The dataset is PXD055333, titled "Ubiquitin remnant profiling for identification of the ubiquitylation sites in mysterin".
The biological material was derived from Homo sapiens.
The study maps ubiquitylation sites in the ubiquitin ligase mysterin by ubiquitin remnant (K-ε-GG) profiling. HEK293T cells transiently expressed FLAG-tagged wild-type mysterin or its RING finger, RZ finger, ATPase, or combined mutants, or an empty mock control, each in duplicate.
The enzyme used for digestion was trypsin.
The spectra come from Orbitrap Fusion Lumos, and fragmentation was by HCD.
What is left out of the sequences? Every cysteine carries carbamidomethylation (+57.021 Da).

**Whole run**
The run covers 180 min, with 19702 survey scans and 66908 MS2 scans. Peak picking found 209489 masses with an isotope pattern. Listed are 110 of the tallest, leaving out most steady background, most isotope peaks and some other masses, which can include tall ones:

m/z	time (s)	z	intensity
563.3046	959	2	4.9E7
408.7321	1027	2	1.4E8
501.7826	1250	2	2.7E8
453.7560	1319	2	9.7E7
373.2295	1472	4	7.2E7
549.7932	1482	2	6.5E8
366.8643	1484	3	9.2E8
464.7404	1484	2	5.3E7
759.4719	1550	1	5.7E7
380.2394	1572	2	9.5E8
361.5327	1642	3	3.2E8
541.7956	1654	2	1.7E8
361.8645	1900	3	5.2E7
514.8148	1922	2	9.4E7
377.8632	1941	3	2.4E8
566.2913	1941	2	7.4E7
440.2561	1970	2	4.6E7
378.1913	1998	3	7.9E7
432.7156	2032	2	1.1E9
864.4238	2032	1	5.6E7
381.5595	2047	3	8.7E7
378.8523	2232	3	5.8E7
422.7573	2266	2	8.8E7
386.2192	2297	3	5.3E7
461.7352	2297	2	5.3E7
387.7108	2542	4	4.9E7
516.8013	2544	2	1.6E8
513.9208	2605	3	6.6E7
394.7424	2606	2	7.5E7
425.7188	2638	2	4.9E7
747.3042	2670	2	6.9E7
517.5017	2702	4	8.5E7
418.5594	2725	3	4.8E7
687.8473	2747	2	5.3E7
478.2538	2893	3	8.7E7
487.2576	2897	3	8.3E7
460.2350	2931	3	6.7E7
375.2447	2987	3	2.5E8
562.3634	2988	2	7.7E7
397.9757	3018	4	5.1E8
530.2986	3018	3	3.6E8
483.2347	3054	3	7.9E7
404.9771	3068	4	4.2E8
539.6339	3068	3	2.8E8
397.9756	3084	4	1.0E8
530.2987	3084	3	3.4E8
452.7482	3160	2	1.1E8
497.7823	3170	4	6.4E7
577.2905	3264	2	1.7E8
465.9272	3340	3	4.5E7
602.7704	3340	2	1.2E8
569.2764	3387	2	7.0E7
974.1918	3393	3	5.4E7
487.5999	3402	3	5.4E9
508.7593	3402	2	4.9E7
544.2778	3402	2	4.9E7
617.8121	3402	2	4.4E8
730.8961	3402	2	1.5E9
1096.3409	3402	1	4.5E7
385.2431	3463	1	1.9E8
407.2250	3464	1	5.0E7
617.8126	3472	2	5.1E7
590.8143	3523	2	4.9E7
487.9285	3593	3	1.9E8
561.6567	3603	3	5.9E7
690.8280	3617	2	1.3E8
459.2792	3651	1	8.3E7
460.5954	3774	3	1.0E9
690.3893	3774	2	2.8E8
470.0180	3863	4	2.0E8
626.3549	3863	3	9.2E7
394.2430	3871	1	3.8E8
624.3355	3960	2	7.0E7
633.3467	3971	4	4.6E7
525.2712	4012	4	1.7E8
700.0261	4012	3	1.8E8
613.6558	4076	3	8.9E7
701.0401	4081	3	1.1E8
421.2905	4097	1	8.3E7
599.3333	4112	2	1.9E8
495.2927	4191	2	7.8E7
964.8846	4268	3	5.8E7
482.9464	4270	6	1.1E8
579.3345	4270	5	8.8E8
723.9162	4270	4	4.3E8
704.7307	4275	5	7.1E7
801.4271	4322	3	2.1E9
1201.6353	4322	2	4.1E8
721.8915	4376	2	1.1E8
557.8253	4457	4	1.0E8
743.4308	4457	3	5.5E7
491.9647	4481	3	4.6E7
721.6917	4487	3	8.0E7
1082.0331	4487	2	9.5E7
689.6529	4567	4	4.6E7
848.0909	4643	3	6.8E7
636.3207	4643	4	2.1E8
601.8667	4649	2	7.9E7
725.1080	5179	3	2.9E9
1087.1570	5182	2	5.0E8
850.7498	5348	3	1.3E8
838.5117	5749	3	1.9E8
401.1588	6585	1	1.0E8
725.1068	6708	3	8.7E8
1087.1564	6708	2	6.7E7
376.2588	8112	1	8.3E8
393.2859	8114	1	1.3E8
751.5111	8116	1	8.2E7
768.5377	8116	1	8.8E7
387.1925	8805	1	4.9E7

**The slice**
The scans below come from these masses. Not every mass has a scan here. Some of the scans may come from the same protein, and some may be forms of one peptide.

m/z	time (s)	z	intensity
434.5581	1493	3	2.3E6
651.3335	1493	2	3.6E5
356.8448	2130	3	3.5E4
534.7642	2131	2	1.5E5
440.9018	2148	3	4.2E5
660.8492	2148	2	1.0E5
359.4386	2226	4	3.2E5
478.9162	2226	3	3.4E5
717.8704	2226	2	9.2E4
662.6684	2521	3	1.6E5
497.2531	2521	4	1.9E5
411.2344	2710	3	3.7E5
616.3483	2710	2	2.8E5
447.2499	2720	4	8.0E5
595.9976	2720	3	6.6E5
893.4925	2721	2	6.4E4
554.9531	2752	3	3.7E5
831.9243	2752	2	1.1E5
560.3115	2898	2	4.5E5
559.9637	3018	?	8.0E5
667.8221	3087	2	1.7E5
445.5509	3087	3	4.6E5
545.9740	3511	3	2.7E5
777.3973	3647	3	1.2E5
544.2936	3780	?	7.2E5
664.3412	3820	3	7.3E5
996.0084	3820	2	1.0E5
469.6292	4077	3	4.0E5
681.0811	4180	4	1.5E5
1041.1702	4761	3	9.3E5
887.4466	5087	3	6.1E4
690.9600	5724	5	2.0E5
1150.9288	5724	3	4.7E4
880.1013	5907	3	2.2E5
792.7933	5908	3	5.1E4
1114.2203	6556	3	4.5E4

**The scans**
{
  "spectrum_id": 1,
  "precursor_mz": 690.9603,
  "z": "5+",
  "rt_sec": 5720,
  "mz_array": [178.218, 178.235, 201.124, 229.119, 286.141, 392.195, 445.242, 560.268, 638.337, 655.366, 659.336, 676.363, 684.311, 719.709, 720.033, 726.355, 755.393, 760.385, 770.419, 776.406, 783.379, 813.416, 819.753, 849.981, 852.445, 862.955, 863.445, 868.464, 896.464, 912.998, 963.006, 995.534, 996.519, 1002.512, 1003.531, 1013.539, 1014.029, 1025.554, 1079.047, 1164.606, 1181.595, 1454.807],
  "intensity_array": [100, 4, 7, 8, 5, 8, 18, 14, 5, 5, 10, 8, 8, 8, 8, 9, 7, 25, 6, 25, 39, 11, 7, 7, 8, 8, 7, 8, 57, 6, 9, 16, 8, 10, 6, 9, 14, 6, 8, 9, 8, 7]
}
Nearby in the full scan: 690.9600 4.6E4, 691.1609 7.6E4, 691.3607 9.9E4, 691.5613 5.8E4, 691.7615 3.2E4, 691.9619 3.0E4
Putative peptide: VIHDNFGIVEGLMTTVHAITATQK(+114.04)TVDGPSGK
Posterior probability: 90%
Identified fragments: 201.124 (internal TV), 229.119 (internal VE), 286.141 (internal VEG), 392.195 (b7++), 445.242 (y5), 560.268 (y6), 659.336 (y7), 719.709 (y20+++), 726.355 (b6), 760.385 (y8), 776.406 (y22+++), 783.379 (b7), 852.445 (y24+++), 862.955 (y16++), 863.445 (precursor++++), 868.464 (a8), 896.464 (b8), 963.006 (y18++), 995.534 (b9), 1002.512 (y9), 1013.539 (y19++), 1079.047 (y20++), 1181.595 (b11)

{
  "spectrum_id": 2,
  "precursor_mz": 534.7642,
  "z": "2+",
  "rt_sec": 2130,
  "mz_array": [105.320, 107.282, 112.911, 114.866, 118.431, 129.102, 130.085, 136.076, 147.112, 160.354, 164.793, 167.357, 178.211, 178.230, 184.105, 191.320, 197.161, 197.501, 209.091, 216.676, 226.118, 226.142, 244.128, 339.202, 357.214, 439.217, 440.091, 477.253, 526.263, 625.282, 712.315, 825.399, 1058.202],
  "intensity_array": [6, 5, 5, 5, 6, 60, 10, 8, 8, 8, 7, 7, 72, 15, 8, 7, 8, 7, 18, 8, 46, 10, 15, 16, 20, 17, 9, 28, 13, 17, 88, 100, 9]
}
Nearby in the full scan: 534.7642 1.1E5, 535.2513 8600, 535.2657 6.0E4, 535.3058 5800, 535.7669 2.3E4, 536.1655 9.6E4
Putative peptide: DKLSGEYEK
Posterior probability: 99%
Identified fragments: 129.102 (y1-H2O), 130.085 (y1-NH3), 136.076 (imm Y), 147.112 (y1), 226.118 (b2-H2O), 244.128 (b2), 339.202 (b3-H2O), 357.214 (b3), 439.217 (y3), 477.253 (y8++), 625.282 (y5), 712.315 (y6), 825.399 (y7)

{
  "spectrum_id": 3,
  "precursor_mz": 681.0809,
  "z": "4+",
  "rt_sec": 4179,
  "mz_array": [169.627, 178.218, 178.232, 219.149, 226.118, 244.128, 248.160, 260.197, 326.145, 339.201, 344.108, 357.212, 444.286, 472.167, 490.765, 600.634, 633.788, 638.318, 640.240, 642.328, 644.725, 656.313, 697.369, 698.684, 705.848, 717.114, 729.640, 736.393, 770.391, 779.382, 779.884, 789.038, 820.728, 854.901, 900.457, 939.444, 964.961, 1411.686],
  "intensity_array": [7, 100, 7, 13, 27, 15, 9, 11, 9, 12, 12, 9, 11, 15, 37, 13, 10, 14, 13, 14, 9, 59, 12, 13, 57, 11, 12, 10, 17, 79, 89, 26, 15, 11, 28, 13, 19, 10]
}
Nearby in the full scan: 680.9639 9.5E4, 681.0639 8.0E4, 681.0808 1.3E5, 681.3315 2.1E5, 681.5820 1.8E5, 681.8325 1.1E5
Putative peptide: DKLSGEYEK(+114.04)FVSEDDRNSFTLK
Posterior probability: 90%
Identified fragments: 226.118 (b2-H2O), 244.128 (b2), 260.197 (y2), 339.201 (b3-H2O), 357.212 (b3), 490.765 (y8++), 600.634 (y14+++), 656.313 (b10++), 705.848 (b11++), 779.382 (y13++), 779.884 (y13++ 13C), 789.038 (y19+++), 900.457 (y14++), 964.961 (y15++)

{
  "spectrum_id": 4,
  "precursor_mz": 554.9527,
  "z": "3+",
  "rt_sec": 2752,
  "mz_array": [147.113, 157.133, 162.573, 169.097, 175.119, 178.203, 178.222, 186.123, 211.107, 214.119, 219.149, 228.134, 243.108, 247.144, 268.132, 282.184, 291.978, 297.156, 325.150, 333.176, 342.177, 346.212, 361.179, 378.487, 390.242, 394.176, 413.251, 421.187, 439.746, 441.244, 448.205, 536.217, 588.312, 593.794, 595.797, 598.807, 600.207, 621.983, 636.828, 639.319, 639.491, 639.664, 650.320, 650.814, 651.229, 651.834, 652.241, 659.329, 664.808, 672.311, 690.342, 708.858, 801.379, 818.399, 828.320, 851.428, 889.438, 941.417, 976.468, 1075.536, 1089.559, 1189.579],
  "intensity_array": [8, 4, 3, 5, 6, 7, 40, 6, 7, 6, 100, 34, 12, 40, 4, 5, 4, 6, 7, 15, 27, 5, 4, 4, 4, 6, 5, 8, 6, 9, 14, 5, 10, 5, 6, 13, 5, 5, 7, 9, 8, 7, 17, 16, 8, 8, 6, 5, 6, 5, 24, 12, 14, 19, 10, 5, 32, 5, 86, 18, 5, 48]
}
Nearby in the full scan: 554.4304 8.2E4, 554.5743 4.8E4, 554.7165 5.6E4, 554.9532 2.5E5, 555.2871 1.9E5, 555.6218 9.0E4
Putative peptide: FVVQNVSAQK(+114.04)DGEK
Posterior probability: 99%
Identified fragments: 147.113 (y1), 186.123 (internal NV-CO), 214.119 (internal NV), 219.149 (a2), 228.134 (internal VQ), 243.108 (internal QN), 247.144 (b2), 333.176 (y3), 342.177 (internal VQN), 346.212 (b3), 441.244 (internal VVQN), 448.205 (y4), 588.312 (b5), 650.320 (y11-H2O++), 650.814 (y11-NH3++), 659.329 (y11++), 690.342 (y5), 708.858 (y12++), 801.379 (y6-NH3), 818.399 (y6), 889.438 (y7), 976.468 (y8), 1075.536 (y9), 1189.579 (y10)

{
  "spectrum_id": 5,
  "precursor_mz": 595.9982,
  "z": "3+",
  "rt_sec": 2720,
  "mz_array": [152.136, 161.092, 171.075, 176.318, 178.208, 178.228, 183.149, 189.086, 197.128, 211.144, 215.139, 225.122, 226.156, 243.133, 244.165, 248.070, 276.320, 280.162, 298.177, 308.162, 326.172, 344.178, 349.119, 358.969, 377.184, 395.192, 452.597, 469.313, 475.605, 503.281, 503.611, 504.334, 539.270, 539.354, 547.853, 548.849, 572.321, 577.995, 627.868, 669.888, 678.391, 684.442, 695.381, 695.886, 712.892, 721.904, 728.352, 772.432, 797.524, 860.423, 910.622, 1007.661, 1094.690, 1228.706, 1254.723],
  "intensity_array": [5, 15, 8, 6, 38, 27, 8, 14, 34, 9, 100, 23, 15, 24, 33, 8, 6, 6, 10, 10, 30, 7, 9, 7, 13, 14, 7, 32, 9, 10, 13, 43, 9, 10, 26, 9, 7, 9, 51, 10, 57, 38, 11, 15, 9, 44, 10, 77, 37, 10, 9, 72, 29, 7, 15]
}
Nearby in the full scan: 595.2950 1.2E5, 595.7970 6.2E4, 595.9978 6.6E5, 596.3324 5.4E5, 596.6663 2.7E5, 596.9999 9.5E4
Putative peptide: ELTSTCSPIISKPKPK
Posterior probability: 99%
Identified fragments: 161.092 (internal TS-CO), 171.075 (internal TS-H2O), 183.149 (internal PI-CO), 189.086 (internal TS), 211.144 (internal PI), 215.139 (a2), 225.122 (b2-H2O), 226.156 (y2-H2O), 243.133 (b2), 244.165 (y2), 248.070 (internal CS), 298.177 (internal SPI), 326.172 (b3-H2O), 344.178 (b3), 349.119 (internal STC), 469.313 (y4), 504.334 (y9++), 539.354 (internal PIISK), 547.853 (y10++), 627.868 (y11++), 678.391 (y12++), 684.442 (y6), 712.892 (y13-H2O++), 721.904 (y13++), 772.432 (y14++), 797.524 (y7), 1007.661 (y9), 1094.690 (y10), 1254.723 (y11)

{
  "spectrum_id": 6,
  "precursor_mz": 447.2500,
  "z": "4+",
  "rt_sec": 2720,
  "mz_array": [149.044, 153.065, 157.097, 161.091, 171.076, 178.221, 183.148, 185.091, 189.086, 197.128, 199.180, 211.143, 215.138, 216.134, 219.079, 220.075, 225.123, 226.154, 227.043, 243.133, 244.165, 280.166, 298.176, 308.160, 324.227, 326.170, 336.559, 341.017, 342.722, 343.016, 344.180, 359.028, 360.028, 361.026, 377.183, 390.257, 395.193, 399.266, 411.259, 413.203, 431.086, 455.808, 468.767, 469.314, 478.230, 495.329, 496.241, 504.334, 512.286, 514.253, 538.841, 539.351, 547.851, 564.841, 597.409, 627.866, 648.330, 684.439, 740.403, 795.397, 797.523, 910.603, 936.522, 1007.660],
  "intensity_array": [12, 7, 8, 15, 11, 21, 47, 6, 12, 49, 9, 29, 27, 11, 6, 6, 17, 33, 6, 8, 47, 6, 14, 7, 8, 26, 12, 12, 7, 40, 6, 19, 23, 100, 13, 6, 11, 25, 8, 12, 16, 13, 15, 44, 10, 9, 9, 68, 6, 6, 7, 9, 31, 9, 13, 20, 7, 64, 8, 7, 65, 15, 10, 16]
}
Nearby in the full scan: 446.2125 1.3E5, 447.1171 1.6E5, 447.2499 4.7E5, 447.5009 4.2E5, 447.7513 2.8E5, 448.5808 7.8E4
Same neutral mass as scan 5, in a different charge state and at about the same time. The peaks in common include scan 5's y2, y4, y6, y7, y9, y9++, y10++ and y11++.
Putative peptide: ELTSTCSPIISKPKPK
Posterior probability: 99%
Identified fragments: 157.097 (internal SP-CO), 161.091 (internal TS-CO), 171.076 (internal TS-H2O), 183.148 (internal PI-CO), 185.091 (internal SP), 189.086 (internal TS), 211.143 (internal PI), 215.138 (a2), 216.134 (internal SK), 225.123 (b2-H2O), 226.154 (y2-H2O), 243.133 (b2), 244.165 (y2), 280.166 (internal SPI-H2O), 298.176 (internal SPI), 324.227 (internal PII), 326.170 (b3-H2O), 336.559 (y9+++), 342.722 (y6++), 344.180 (b3), 390.257 (y7-H2O++), 399.266 (y7++), 411.259 (internal SPII), 413.203 (b4-H2O), 455.808 (y8++), 469.314 (y4), 495.329 (y9-H2O++), 504.334 (y9++), 514.253 (b5-H2O), 538.841 (y10-H2O++), 539.351 (internal PIISK), 547.851 (y10++), 597.409 (y5), 627.866 (y11++), 684.439 (y6), 797.523 (y7), 910.603 (y8), 1007.660 (y9)

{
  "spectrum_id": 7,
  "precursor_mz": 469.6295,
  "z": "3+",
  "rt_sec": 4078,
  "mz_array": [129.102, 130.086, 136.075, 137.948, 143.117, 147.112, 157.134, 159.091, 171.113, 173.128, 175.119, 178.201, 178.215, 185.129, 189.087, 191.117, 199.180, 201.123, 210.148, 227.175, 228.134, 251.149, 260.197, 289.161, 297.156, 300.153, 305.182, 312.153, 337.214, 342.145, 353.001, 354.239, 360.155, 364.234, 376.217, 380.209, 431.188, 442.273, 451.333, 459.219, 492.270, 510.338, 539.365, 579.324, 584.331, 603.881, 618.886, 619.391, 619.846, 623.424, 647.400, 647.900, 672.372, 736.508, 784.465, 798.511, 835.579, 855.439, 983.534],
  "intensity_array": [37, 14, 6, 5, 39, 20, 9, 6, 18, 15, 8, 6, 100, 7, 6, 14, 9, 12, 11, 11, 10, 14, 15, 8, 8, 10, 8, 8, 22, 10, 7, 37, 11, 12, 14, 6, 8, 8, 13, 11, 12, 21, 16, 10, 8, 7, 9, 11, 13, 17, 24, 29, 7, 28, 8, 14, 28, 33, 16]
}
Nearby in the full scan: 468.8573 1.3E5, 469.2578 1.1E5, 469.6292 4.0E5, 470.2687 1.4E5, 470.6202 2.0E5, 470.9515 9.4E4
Putative peptide: ISEK(+114.04)VLLHLLK
Posterior probability: 99%
Identified fragments: 129.102 (y1-H2O), 130.086 (y1-NH3), 147.112 (y1), 173.128 (a2), 201.123 (b2), 260.197 (y2), 312.153 (b3-H2O), 364.234 (internal LLH), 459.219 (internal SEK(+114.04)), 510.338 (y4), 539.365 (y8++), 603.881 (y9++), 623.424 (y5), 647.400 (y10++), 647.900 (y10++ 13C), 736.508 (y6), 784.465 (b6), 835.579 (y7)

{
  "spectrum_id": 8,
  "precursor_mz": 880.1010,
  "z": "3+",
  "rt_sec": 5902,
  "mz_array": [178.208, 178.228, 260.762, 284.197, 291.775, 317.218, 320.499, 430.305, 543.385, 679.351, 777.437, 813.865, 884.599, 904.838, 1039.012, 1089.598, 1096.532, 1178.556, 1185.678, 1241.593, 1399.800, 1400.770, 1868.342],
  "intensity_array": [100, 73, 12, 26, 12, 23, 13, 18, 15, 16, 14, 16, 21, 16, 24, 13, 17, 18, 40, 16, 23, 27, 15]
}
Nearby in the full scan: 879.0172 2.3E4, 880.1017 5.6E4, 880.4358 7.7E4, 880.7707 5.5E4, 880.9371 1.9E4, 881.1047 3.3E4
Putative peptide: LGIYDADGDGDFDVDDAK(+114.04)VLLGLK
Posterior probability: 90%
Identified fragments: 284.197 (b3), 317.218 (y3), 430.305 (y4), 543.385 (y5), 884.599 (y7), 1039.012 (y19++), 1096.532 (y20++), 1185.678 (y10), 1399.800 (y12)

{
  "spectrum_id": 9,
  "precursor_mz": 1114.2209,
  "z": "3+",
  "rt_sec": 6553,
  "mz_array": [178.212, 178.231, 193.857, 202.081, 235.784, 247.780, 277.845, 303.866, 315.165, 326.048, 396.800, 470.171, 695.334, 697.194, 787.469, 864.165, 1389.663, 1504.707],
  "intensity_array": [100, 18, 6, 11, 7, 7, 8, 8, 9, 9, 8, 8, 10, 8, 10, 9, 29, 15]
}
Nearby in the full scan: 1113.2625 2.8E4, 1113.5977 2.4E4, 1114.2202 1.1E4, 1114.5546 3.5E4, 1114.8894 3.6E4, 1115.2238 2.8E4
Putative peptide: SNIVDMLYLK(+114.04)DLAFVDPEDCTPLSTITR
Posterior probability: 60%
Identified fragments: 202.081 (b2), 315.165 (b3), 695.334 (y12++), 787.469 (y7), 1389.663 (y12), 1504.707 (y13)

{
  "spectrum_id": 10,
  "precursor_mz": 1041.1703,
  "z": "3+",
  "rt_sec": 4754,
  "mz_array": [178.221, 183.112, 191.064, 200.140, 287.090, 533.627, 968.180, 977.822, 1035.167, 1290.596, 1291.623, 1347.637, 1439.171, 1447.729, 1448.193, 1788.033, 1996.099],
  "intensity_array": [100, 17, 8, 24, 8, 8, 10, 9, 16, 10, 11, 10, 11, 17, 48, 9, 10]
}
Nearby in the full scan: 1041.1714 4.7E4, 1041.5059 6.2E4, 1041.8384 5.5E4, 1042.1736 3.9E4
Putative peptide: none found

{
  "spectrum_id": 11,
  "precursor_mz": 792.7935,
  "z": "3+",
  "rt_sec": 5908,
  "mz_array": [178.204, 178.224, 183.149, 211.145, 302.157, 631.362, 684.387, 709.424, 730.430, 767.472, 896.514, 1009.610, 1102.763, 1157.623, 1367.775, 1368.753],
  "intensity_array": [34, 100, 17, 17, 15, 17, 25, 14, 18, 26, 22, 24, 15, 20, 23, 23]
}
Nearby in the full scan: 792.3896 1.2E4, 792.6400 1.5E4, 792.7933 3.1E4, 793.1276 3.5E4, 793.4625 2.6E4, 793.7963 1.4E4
Putative peptide: IK(+114.04)VVNVELPIEANLVWQLGK
Posterior probability: 90%
Identified fragments: 183.149 (internal LP-CO), 211.145 (internal LP), 631.362 (y5), 684.387 (y12++), 730.430 (y6), 767.472 (b6), 896.514 (b7), 1009.610 (b8), 1157.623 (y10), 1367.775 (y12)

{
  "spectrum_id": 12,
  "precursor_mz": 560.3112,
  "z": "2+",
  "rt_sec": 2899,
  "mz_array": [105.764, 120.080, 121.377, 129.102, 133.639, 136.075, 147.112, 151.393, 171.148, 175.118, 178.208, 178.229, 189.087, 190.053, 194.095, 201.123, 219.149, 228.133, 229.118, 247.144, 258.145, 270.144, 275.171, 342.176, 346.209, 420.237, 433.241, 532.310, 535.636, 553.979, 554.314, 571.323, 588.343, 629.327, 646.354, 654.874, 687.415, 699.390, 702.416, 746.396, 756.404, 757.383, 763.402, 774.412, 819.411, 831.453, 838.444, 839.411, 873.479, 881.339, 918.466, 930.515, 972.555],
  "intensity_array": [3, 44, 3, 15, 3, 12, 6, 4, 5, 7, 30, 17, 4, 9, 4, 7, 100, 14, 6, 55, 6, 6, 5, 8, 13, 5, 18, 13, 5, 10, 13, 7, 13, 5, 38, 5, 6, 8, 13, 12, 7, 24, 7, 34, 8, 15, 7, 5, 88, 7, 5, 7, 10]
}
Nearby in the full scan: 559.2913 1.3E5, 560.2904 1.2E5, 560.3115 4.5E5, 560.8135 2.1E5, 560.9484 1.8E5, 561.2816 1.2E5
Against scan 4, the neutral mass is about 543.23 Da lighter. The peaks in common include that scan's b2, b3 and y1. Moved by the same mass: scan 4's y6 to 275.171 (y2 here), y8 to 433.241 (y4 here), y9 to 532.310 (y5 here), y10 to 646.354 (y6 here).
Putative peptide: FVVQNVSAQK
Posterior probability: 99%
Identified fragments: 120.080 (imm F), 129.102 (y1-H2O), 147.112 (y1), 219.149 (a2), 228.133 (internal VQ), 247.144 (b2), 258.145 (y2-NH3), 275.171 (y2), 342.176 (internal VQN), 346.209 (b3), 433.241 (y4), 532.310 (y5), 629.327 (y6-NH3), 646.354 (y6), 756.404 (b7-H2O), 757.383 (b7-NH3), 774.412 (b7), 873.479 (y8), 972.555 (y9)

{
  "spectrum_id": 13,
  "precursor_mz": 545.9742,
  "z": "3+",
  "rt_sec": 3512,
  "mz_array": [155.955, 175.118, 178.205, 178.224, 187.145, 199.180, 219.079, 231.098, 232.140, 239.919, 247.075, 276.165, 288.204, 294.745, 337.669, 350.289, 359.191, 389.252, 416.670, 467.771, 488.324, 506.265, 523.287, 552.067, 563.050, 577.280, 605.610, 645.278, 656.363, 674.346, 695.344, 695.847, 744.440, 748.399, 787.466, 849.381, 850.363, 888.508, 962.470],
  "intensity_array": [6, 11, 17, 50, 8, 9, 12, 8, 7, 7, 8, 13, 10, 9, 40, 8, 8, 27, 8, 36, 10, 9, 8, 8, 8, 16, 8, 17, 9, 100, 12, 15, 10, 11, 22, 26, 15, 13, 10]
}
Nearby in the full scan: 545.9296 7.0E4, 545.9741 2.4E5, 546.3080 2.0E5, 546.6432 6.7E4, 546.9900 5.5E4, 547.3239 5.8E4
Putative peptide: KTEFK(+114.04)TLEGVITR
Posterior probability: 95%
Identified fragments: 175.118 (y1), 276.165 (y2), 359.191 (b3), 389.252 (y3), 488.324 (y4), 506.265 (b4), 656.363 (y6-H2O), 748.399 (b5), 787.466 (y7), 888.508 (y8)

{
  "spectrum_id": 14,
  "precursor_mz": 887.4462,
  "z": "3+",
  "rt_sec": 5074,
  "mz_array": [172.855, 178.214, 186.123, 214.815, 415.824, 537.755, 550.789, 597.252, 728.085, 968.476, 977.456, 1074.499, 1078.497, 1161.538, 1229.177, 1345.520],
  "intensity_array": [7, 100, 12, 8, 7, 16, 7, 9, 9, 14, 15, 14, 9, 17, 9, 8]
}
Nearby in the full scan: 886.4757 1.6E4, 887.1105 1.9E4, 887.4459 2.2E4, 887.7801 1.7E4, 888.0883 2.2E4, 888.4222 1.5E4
Putative peptide: IPDGYLEK(+114.04)LQINSPPFDQPMSR via the M+1 peak
Posterior probability: 60%
Identified fragments: 537.755 (y9++), 977.456 (y8), 1074.499 (y9), 1161.538 (y10)

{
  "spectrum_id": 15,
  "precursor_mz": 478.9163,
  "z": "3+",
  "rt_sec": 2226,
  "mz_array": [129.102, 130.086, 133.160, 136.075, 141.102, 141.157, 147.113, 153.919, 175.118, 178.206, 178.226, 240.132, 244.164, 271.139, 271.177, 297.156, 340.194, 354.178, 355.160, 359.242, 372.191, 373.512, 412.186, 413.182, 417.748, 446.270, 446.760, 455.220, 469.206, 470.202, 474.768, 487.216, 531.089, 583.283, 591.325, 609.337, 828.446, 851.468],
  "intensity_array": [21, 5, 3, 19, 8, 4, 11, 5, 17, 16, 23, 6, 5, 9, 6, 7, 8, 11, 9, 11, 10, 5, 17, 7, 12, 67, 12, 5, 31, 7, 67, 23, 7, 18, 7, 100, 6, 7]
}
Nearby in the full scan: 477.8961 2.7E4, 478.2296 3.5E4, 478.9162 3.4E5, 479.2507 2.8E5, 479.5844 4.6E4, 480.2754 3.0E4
Putative peptide: EK(+114.04)DPK(+114.04)YSALR
Posterior probability: 90%
Identified fragments: 136.075 (imm Y), 175.118 (y1), 271.177 (y2-NH3), 354.178 (b2-H2O), 355.160 (b2-NH3), 359.242 (y3), 372.191 (b2), 446.270 (y4), 469.206 (b3-H2O), 474.768 (y7++), 487.216 (b3), 591.325 (y5-H2O), 609.337 (y5), 851.468 (y6)

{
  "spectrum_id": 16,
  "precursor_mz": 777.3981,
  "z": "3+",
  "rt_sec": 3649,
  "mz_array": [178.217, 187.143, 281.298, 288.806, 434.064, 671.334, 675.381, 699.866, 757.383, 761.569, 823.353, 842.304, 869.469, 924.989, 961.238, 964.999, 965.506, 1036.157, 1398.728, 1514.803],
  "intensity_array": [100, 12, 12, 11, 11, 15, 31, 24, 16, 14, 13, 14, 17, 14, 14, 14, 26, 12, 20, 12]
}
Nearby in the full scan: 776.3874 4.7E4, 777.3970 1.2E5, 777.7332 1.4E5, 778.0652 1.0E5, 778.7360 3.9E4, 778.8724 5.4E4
Putative peptide: LTSTATK(+114.04)DPEGFVGHPVNAFK
Posterior probability: 60%
Identified fragments: 187.143 (a2), 675.381 (y6), 699.866 (y13++), 757.383 (y14++), 869.469 (y8), 1398.728 (y13)

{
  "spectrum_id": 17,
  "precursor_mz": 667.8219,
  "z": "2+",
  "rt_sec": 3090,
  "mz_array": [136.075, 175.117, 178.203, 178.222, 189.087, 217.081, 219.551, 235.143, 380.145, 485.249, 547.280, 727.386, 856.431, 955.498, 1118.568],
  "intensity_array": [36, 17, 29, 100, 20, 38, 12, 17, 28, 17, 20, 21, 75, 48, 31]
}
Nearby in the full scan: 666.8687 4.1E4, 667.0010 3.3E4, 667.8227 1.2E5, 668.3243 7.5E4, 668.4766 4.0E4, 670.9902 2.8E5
Putative peptide: SEYVEK(+114.04)FYR
Posterior probability: 99%
Identified fragments: 136.075 (imm Y), 175.117 (y1), 189.087 (a2), 217.081 (b2), 380.145 (b3), 485.249 (y3), 727.386 (y4), 856.431 (y5), 955.498 (y6), 1118.568 (y7)

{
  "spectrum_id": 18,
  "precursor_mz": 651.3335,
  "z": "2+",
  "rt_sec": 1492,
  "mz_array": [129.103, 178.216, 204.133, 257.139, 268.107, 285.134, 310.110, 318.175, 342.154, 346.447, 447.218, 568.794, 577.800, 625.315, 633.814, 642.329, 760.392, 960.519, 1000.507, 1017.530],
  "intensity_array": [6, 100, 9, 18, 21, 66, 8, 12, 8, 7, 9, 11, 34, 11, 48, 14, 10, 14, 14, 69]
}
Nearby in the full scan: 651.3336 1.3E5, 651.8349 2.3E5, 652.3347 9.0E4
Putative peptide: FHGTVK(+114.04)AENGK
Posterior probability: 99%
Identified fragments: 129.103 (y1-H2O), 204.133 (y2), 257.139 (a2), 285.134 (b2), 318.175 (y3), 342.154 (b3), 447.218 (y4), 568.794 (y10-H2O++), 577.800 (y10++), 642.329 (precursor-H2O++), 760.392 (y6), 1000.507 (y9-NH3), 1017.530 (y9)

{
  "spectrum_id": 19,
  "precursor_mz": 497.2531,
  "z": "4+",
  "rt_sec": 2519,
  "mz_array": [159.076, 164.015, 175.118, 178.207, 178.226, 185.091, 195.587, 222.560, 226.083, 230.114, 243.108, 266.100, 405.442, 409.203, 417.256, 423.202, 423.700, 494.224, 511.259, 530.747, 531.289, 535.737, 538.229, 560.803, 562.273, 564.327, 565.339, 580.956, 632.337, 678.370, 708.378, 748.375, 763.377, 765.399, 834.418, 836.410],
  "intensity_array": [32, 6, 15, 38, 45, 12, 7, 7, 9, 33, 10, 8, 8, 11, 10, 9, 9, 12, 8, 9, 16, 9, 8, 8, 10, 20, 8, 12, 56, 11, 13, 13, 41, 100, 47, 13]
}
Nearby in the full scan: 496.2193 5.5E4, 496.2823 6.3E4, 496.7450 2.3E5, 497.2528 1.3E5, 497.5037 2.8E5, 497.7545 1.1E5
Putative peptide: NQQITHANNTVSNFK(+114.04)R
Posterior probability: 90%
Identified fragments: 175.118 (y1), 226.083 (b2-NH3), 243.108 (b2), 417.256 (y2), 564.327 (y3), 678.370 (y4), 748.375 (y5-NH3), 765.399 (y5)

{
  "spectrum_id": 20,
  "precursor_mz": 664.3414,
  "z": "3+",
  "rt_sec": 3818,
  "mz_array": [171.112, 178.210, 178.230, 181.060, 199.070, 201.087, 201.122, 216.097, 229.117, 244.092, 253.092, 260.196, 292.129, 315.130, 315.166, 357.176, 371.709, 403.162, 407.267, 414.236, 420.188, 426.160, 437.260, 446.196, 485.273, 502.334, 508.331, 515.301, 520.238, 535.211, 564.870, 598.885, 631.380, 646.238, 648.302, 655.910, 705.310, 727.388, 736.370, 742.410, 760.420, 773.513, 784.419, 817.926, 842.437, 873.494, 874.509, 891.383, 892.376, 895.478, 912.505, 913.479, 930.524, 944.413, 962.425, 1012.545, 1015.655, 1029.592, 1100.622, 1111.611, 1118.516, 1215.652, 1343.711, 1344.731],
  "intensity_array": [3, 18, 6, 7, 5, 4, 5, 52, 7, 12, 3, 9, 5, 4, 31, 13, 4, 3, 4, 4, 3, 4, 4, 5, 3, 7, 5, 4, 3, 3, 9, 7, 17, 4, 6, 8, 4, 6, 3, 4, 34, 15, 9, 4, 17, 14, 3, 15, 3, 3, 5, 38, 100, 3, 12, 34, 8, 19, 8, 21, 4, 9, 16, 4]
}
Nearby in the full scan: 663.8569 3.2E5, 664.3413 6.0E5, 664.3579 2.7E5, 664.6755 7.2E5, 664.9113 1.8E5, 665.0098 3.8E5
Putative peptide: IDQYQGADAVGLEEK(+114.04)IK
Posterior probability: 99%
Identified fragments: 171.112 (internal AV), 201.122 (a2), 229.117 (b2), 244.092 (internal DQ), 260.196 (y2), 292.129 (internal QY), 315.130 (internal GADA), 357.176 (b3), 371.709 (y5-H2O++), 420.188 (internal QYQ), 437.260 (y6++), 502.334 (y3), 515.301 (y8++), 520.238 (b4), 535.211 (internal DQYQ), 631.380 (y4), 648.302 (b5), 705.310 (b6), 727.388 (y13-H2O++), 742.410 (y5-H2O), 760.420 (y5), 817.926 (y14++), 873.494 (y6), 891.383 (b8), 912.505 (y7-H2O), 930.524 (y7), 944.413 (b9-H2O), 962.425 (b9), 1029.592 (y8), 1100.622 (y9), 1118.516 (b11), 1215.652 (y10), 1343.711 (y12)
Probable second peptide in the scan: SQVVAGTNYFIK (2+, m/z 663.86): 216.097 (b2), 315.166 (b3), 407.267 (y3), 414.236 (b4), 485.273 (b5), 842.437 (y7), 913.479 (y8), 1012.545 (y9), 1111.611 (y10)

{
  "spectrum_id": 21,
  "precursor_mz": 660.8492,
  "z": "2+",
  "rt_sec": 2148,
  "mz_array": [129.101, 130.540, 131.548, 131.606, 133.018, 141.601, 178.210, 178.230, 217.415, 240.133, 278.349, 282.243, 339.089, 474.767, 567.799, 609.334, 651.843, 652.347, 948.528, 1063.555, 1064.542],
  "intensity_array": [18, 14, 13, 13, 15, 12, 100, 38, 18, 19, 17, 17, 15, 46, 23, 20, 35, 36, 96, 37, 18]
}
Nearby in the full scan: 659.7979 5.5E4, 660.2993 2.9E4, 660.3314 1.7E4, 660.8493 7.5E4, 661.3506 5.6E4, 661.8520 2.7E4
Putative peptide: EKDPK(+114.04)YSALR
Posterior probability: 90%
Identified fragments: 240.133 (b2-H2O), 474.767 (y7++), 609.334 (y5), 651.843 (precursor-H2O++), 652.347 (precursor-NH3++), 948.528 (y7), 1063.555 (y8)

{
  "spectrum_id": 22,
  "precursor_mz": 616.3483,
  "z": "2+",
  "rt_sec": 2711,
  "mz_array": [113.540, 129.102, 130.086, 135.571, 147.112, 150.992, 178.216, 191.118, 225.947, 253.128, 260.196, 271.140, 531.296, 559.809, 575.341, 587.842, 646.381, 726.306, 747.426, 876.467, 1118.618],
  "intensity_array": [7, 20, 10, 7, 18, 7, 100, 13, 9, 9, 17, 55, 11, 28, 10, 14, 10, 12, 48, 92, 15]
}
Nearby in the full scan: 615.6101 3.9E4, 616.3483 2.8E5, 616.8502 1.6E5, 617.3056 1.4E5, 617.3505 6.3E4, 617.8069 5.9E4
Putative peptide: LK(+114.04)ETAESVLK
Posterior probability: 99%
Identified fragments: 129.102 (y1-H2O), 130.086 (y1-NH3), 147.112 (y1), 260.196 (y2), 559.809 (y9++), 575.341 (y5), 646.381 (y6), 747.426 (y7), 876.467 (y8), 1118.618 (y9)

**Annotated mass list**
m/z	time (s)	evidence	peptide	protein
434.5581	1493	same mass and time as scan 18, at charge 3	FHGTVK(+114.04)AENGK	GAPDH
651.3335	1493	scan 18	FHGTVK(+114.04)AENGK	GAPDH
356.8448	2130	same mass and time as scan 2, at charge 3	DKLSGEYEK	HSPA4
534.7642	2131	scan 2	DKLSGEYEK	HSPA4
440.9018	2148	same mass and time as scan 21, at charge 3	EKDPK(+114.04)YSALR	TMEM205
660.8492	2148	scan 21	EKDPK(+114.04)YSALR	TMEM205
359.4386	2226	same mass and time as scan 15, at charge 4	EK(+114.04)DPK(+114.04)YSALR	TMEM205
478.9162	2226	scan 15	EK(+114.04)DPK(+114.04)YSALR	TMEM205
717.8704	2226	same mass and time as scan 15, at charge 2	EK(+114.04)DPK(+114.04)YSALR	TMEM205
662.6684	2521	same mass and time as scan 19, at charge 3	NQQITHANNTVSNFK(+114.04)R	HSPH1
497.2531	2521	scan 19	NQQITHANNTVSNFK(+114.04)R	HSPH1
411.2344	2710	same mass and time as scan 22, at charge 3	LK(+114.04)ETAESVLK	HSPA4
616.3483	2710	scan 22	LK(+114.04)ETAESVLK	HSPA4
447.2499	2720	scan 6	ELTSTCSPIISKPKPK	HSPA4
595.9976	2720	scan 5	ELTSTCSPIISKPKPK	HSPA4
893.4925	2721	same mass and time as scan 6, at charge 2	ELTSTCSPIISKPKPK	HSPA4
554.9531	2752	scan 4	FVVQNVSAQK(+114.04)DGEK	HSPH1
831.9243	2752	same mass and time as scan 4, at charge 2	FVVQNVSAQK(+114.04)DGEK	HSPH1
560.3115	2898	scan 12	FVVQNVSAQK	HSPH1
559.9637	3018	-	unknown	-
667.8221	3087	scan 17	SEYVEK(+114.04)FYR	RAD50
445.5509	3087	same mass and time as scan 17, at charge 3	SEYVEK(+114.04)FYR	RAD50
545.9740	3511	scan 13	KTEFK(+114.04)TLEGVITR	RAD50
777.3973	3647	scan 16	LTSTATK(+114.04)DPEGFVGHPVNAFK (uncertain)	P4HA1, if the peptide is right
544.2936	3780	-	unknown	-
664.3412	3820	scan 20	IDQYQGADAVGLEEK(+114.04)IK	TXNL1
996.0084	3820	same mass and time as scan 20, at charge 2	IDQYQGADAVGLEEK(+114.04)IK	TXNL1
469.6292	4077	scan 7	ISEK(+114.04)VLLHLLK	CNNM3
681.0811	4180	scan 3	DKLSGEYEK(+114.04)FVSEDDRNSFTLK	HSPA4
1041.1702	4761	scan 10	unknown	-
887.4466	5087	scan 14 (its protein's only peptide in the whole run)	IPDGYLEK(+114.04)LQINSPPFDQPMSR via the M+1 peak (uncertain)	CDK17, if the peptide is right (rests on one peptide)
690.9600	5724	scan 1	VIHDNFGIVEGLMTTVHAITATQK(+114.04)TVDGPSGK	GAPDH
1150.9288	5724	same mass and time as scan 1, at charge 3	VIHDNFGIVEGLMTTVHAITATQK(+114.04)TVDGPSGK	GAPDH
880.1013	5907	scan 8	LGIYDADGDGDFDVDDAK(+114.04)VLLGLK	ASPH
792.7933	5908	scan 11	IK(+114.04)VVNVELPIEANLVWQLGK	HSPH1
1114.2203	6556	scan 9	SNIVDMLYLK(+114.04)DLAFVDPEDCTPLSTITR (uncertain)	CNNM3, if the peptide is right

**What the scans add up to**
- Scans 1 and 18: 2 peptides of Glyceraldehyde-3-phosphate dehydrogenase (GAPDH, P04406). These scans cover residues 56-66 and 163-194 of its 335 residues.
- Scans 2, 3, 5, 6 and 22: 4 peptides of Heat shock 70 kDa protein 4 (HSPA4, P34932). These scans cover residues 125-134, 630-651 and 774-789 of its 840 residues.
- Scans 4, 11, 12 and 19: 4 peptides of Heat shock protein 105 kDa (HSPH1, Q92598). These scans cover residues 54-69, 462-475 and 589-608 of its 858 residues.
- Scans 13 and 17: 2 peptides of DNA repair protein RAD50 (RAD50, Q92878). These scans cover residues 108-120 and 1280-1288 of its 1312 residues.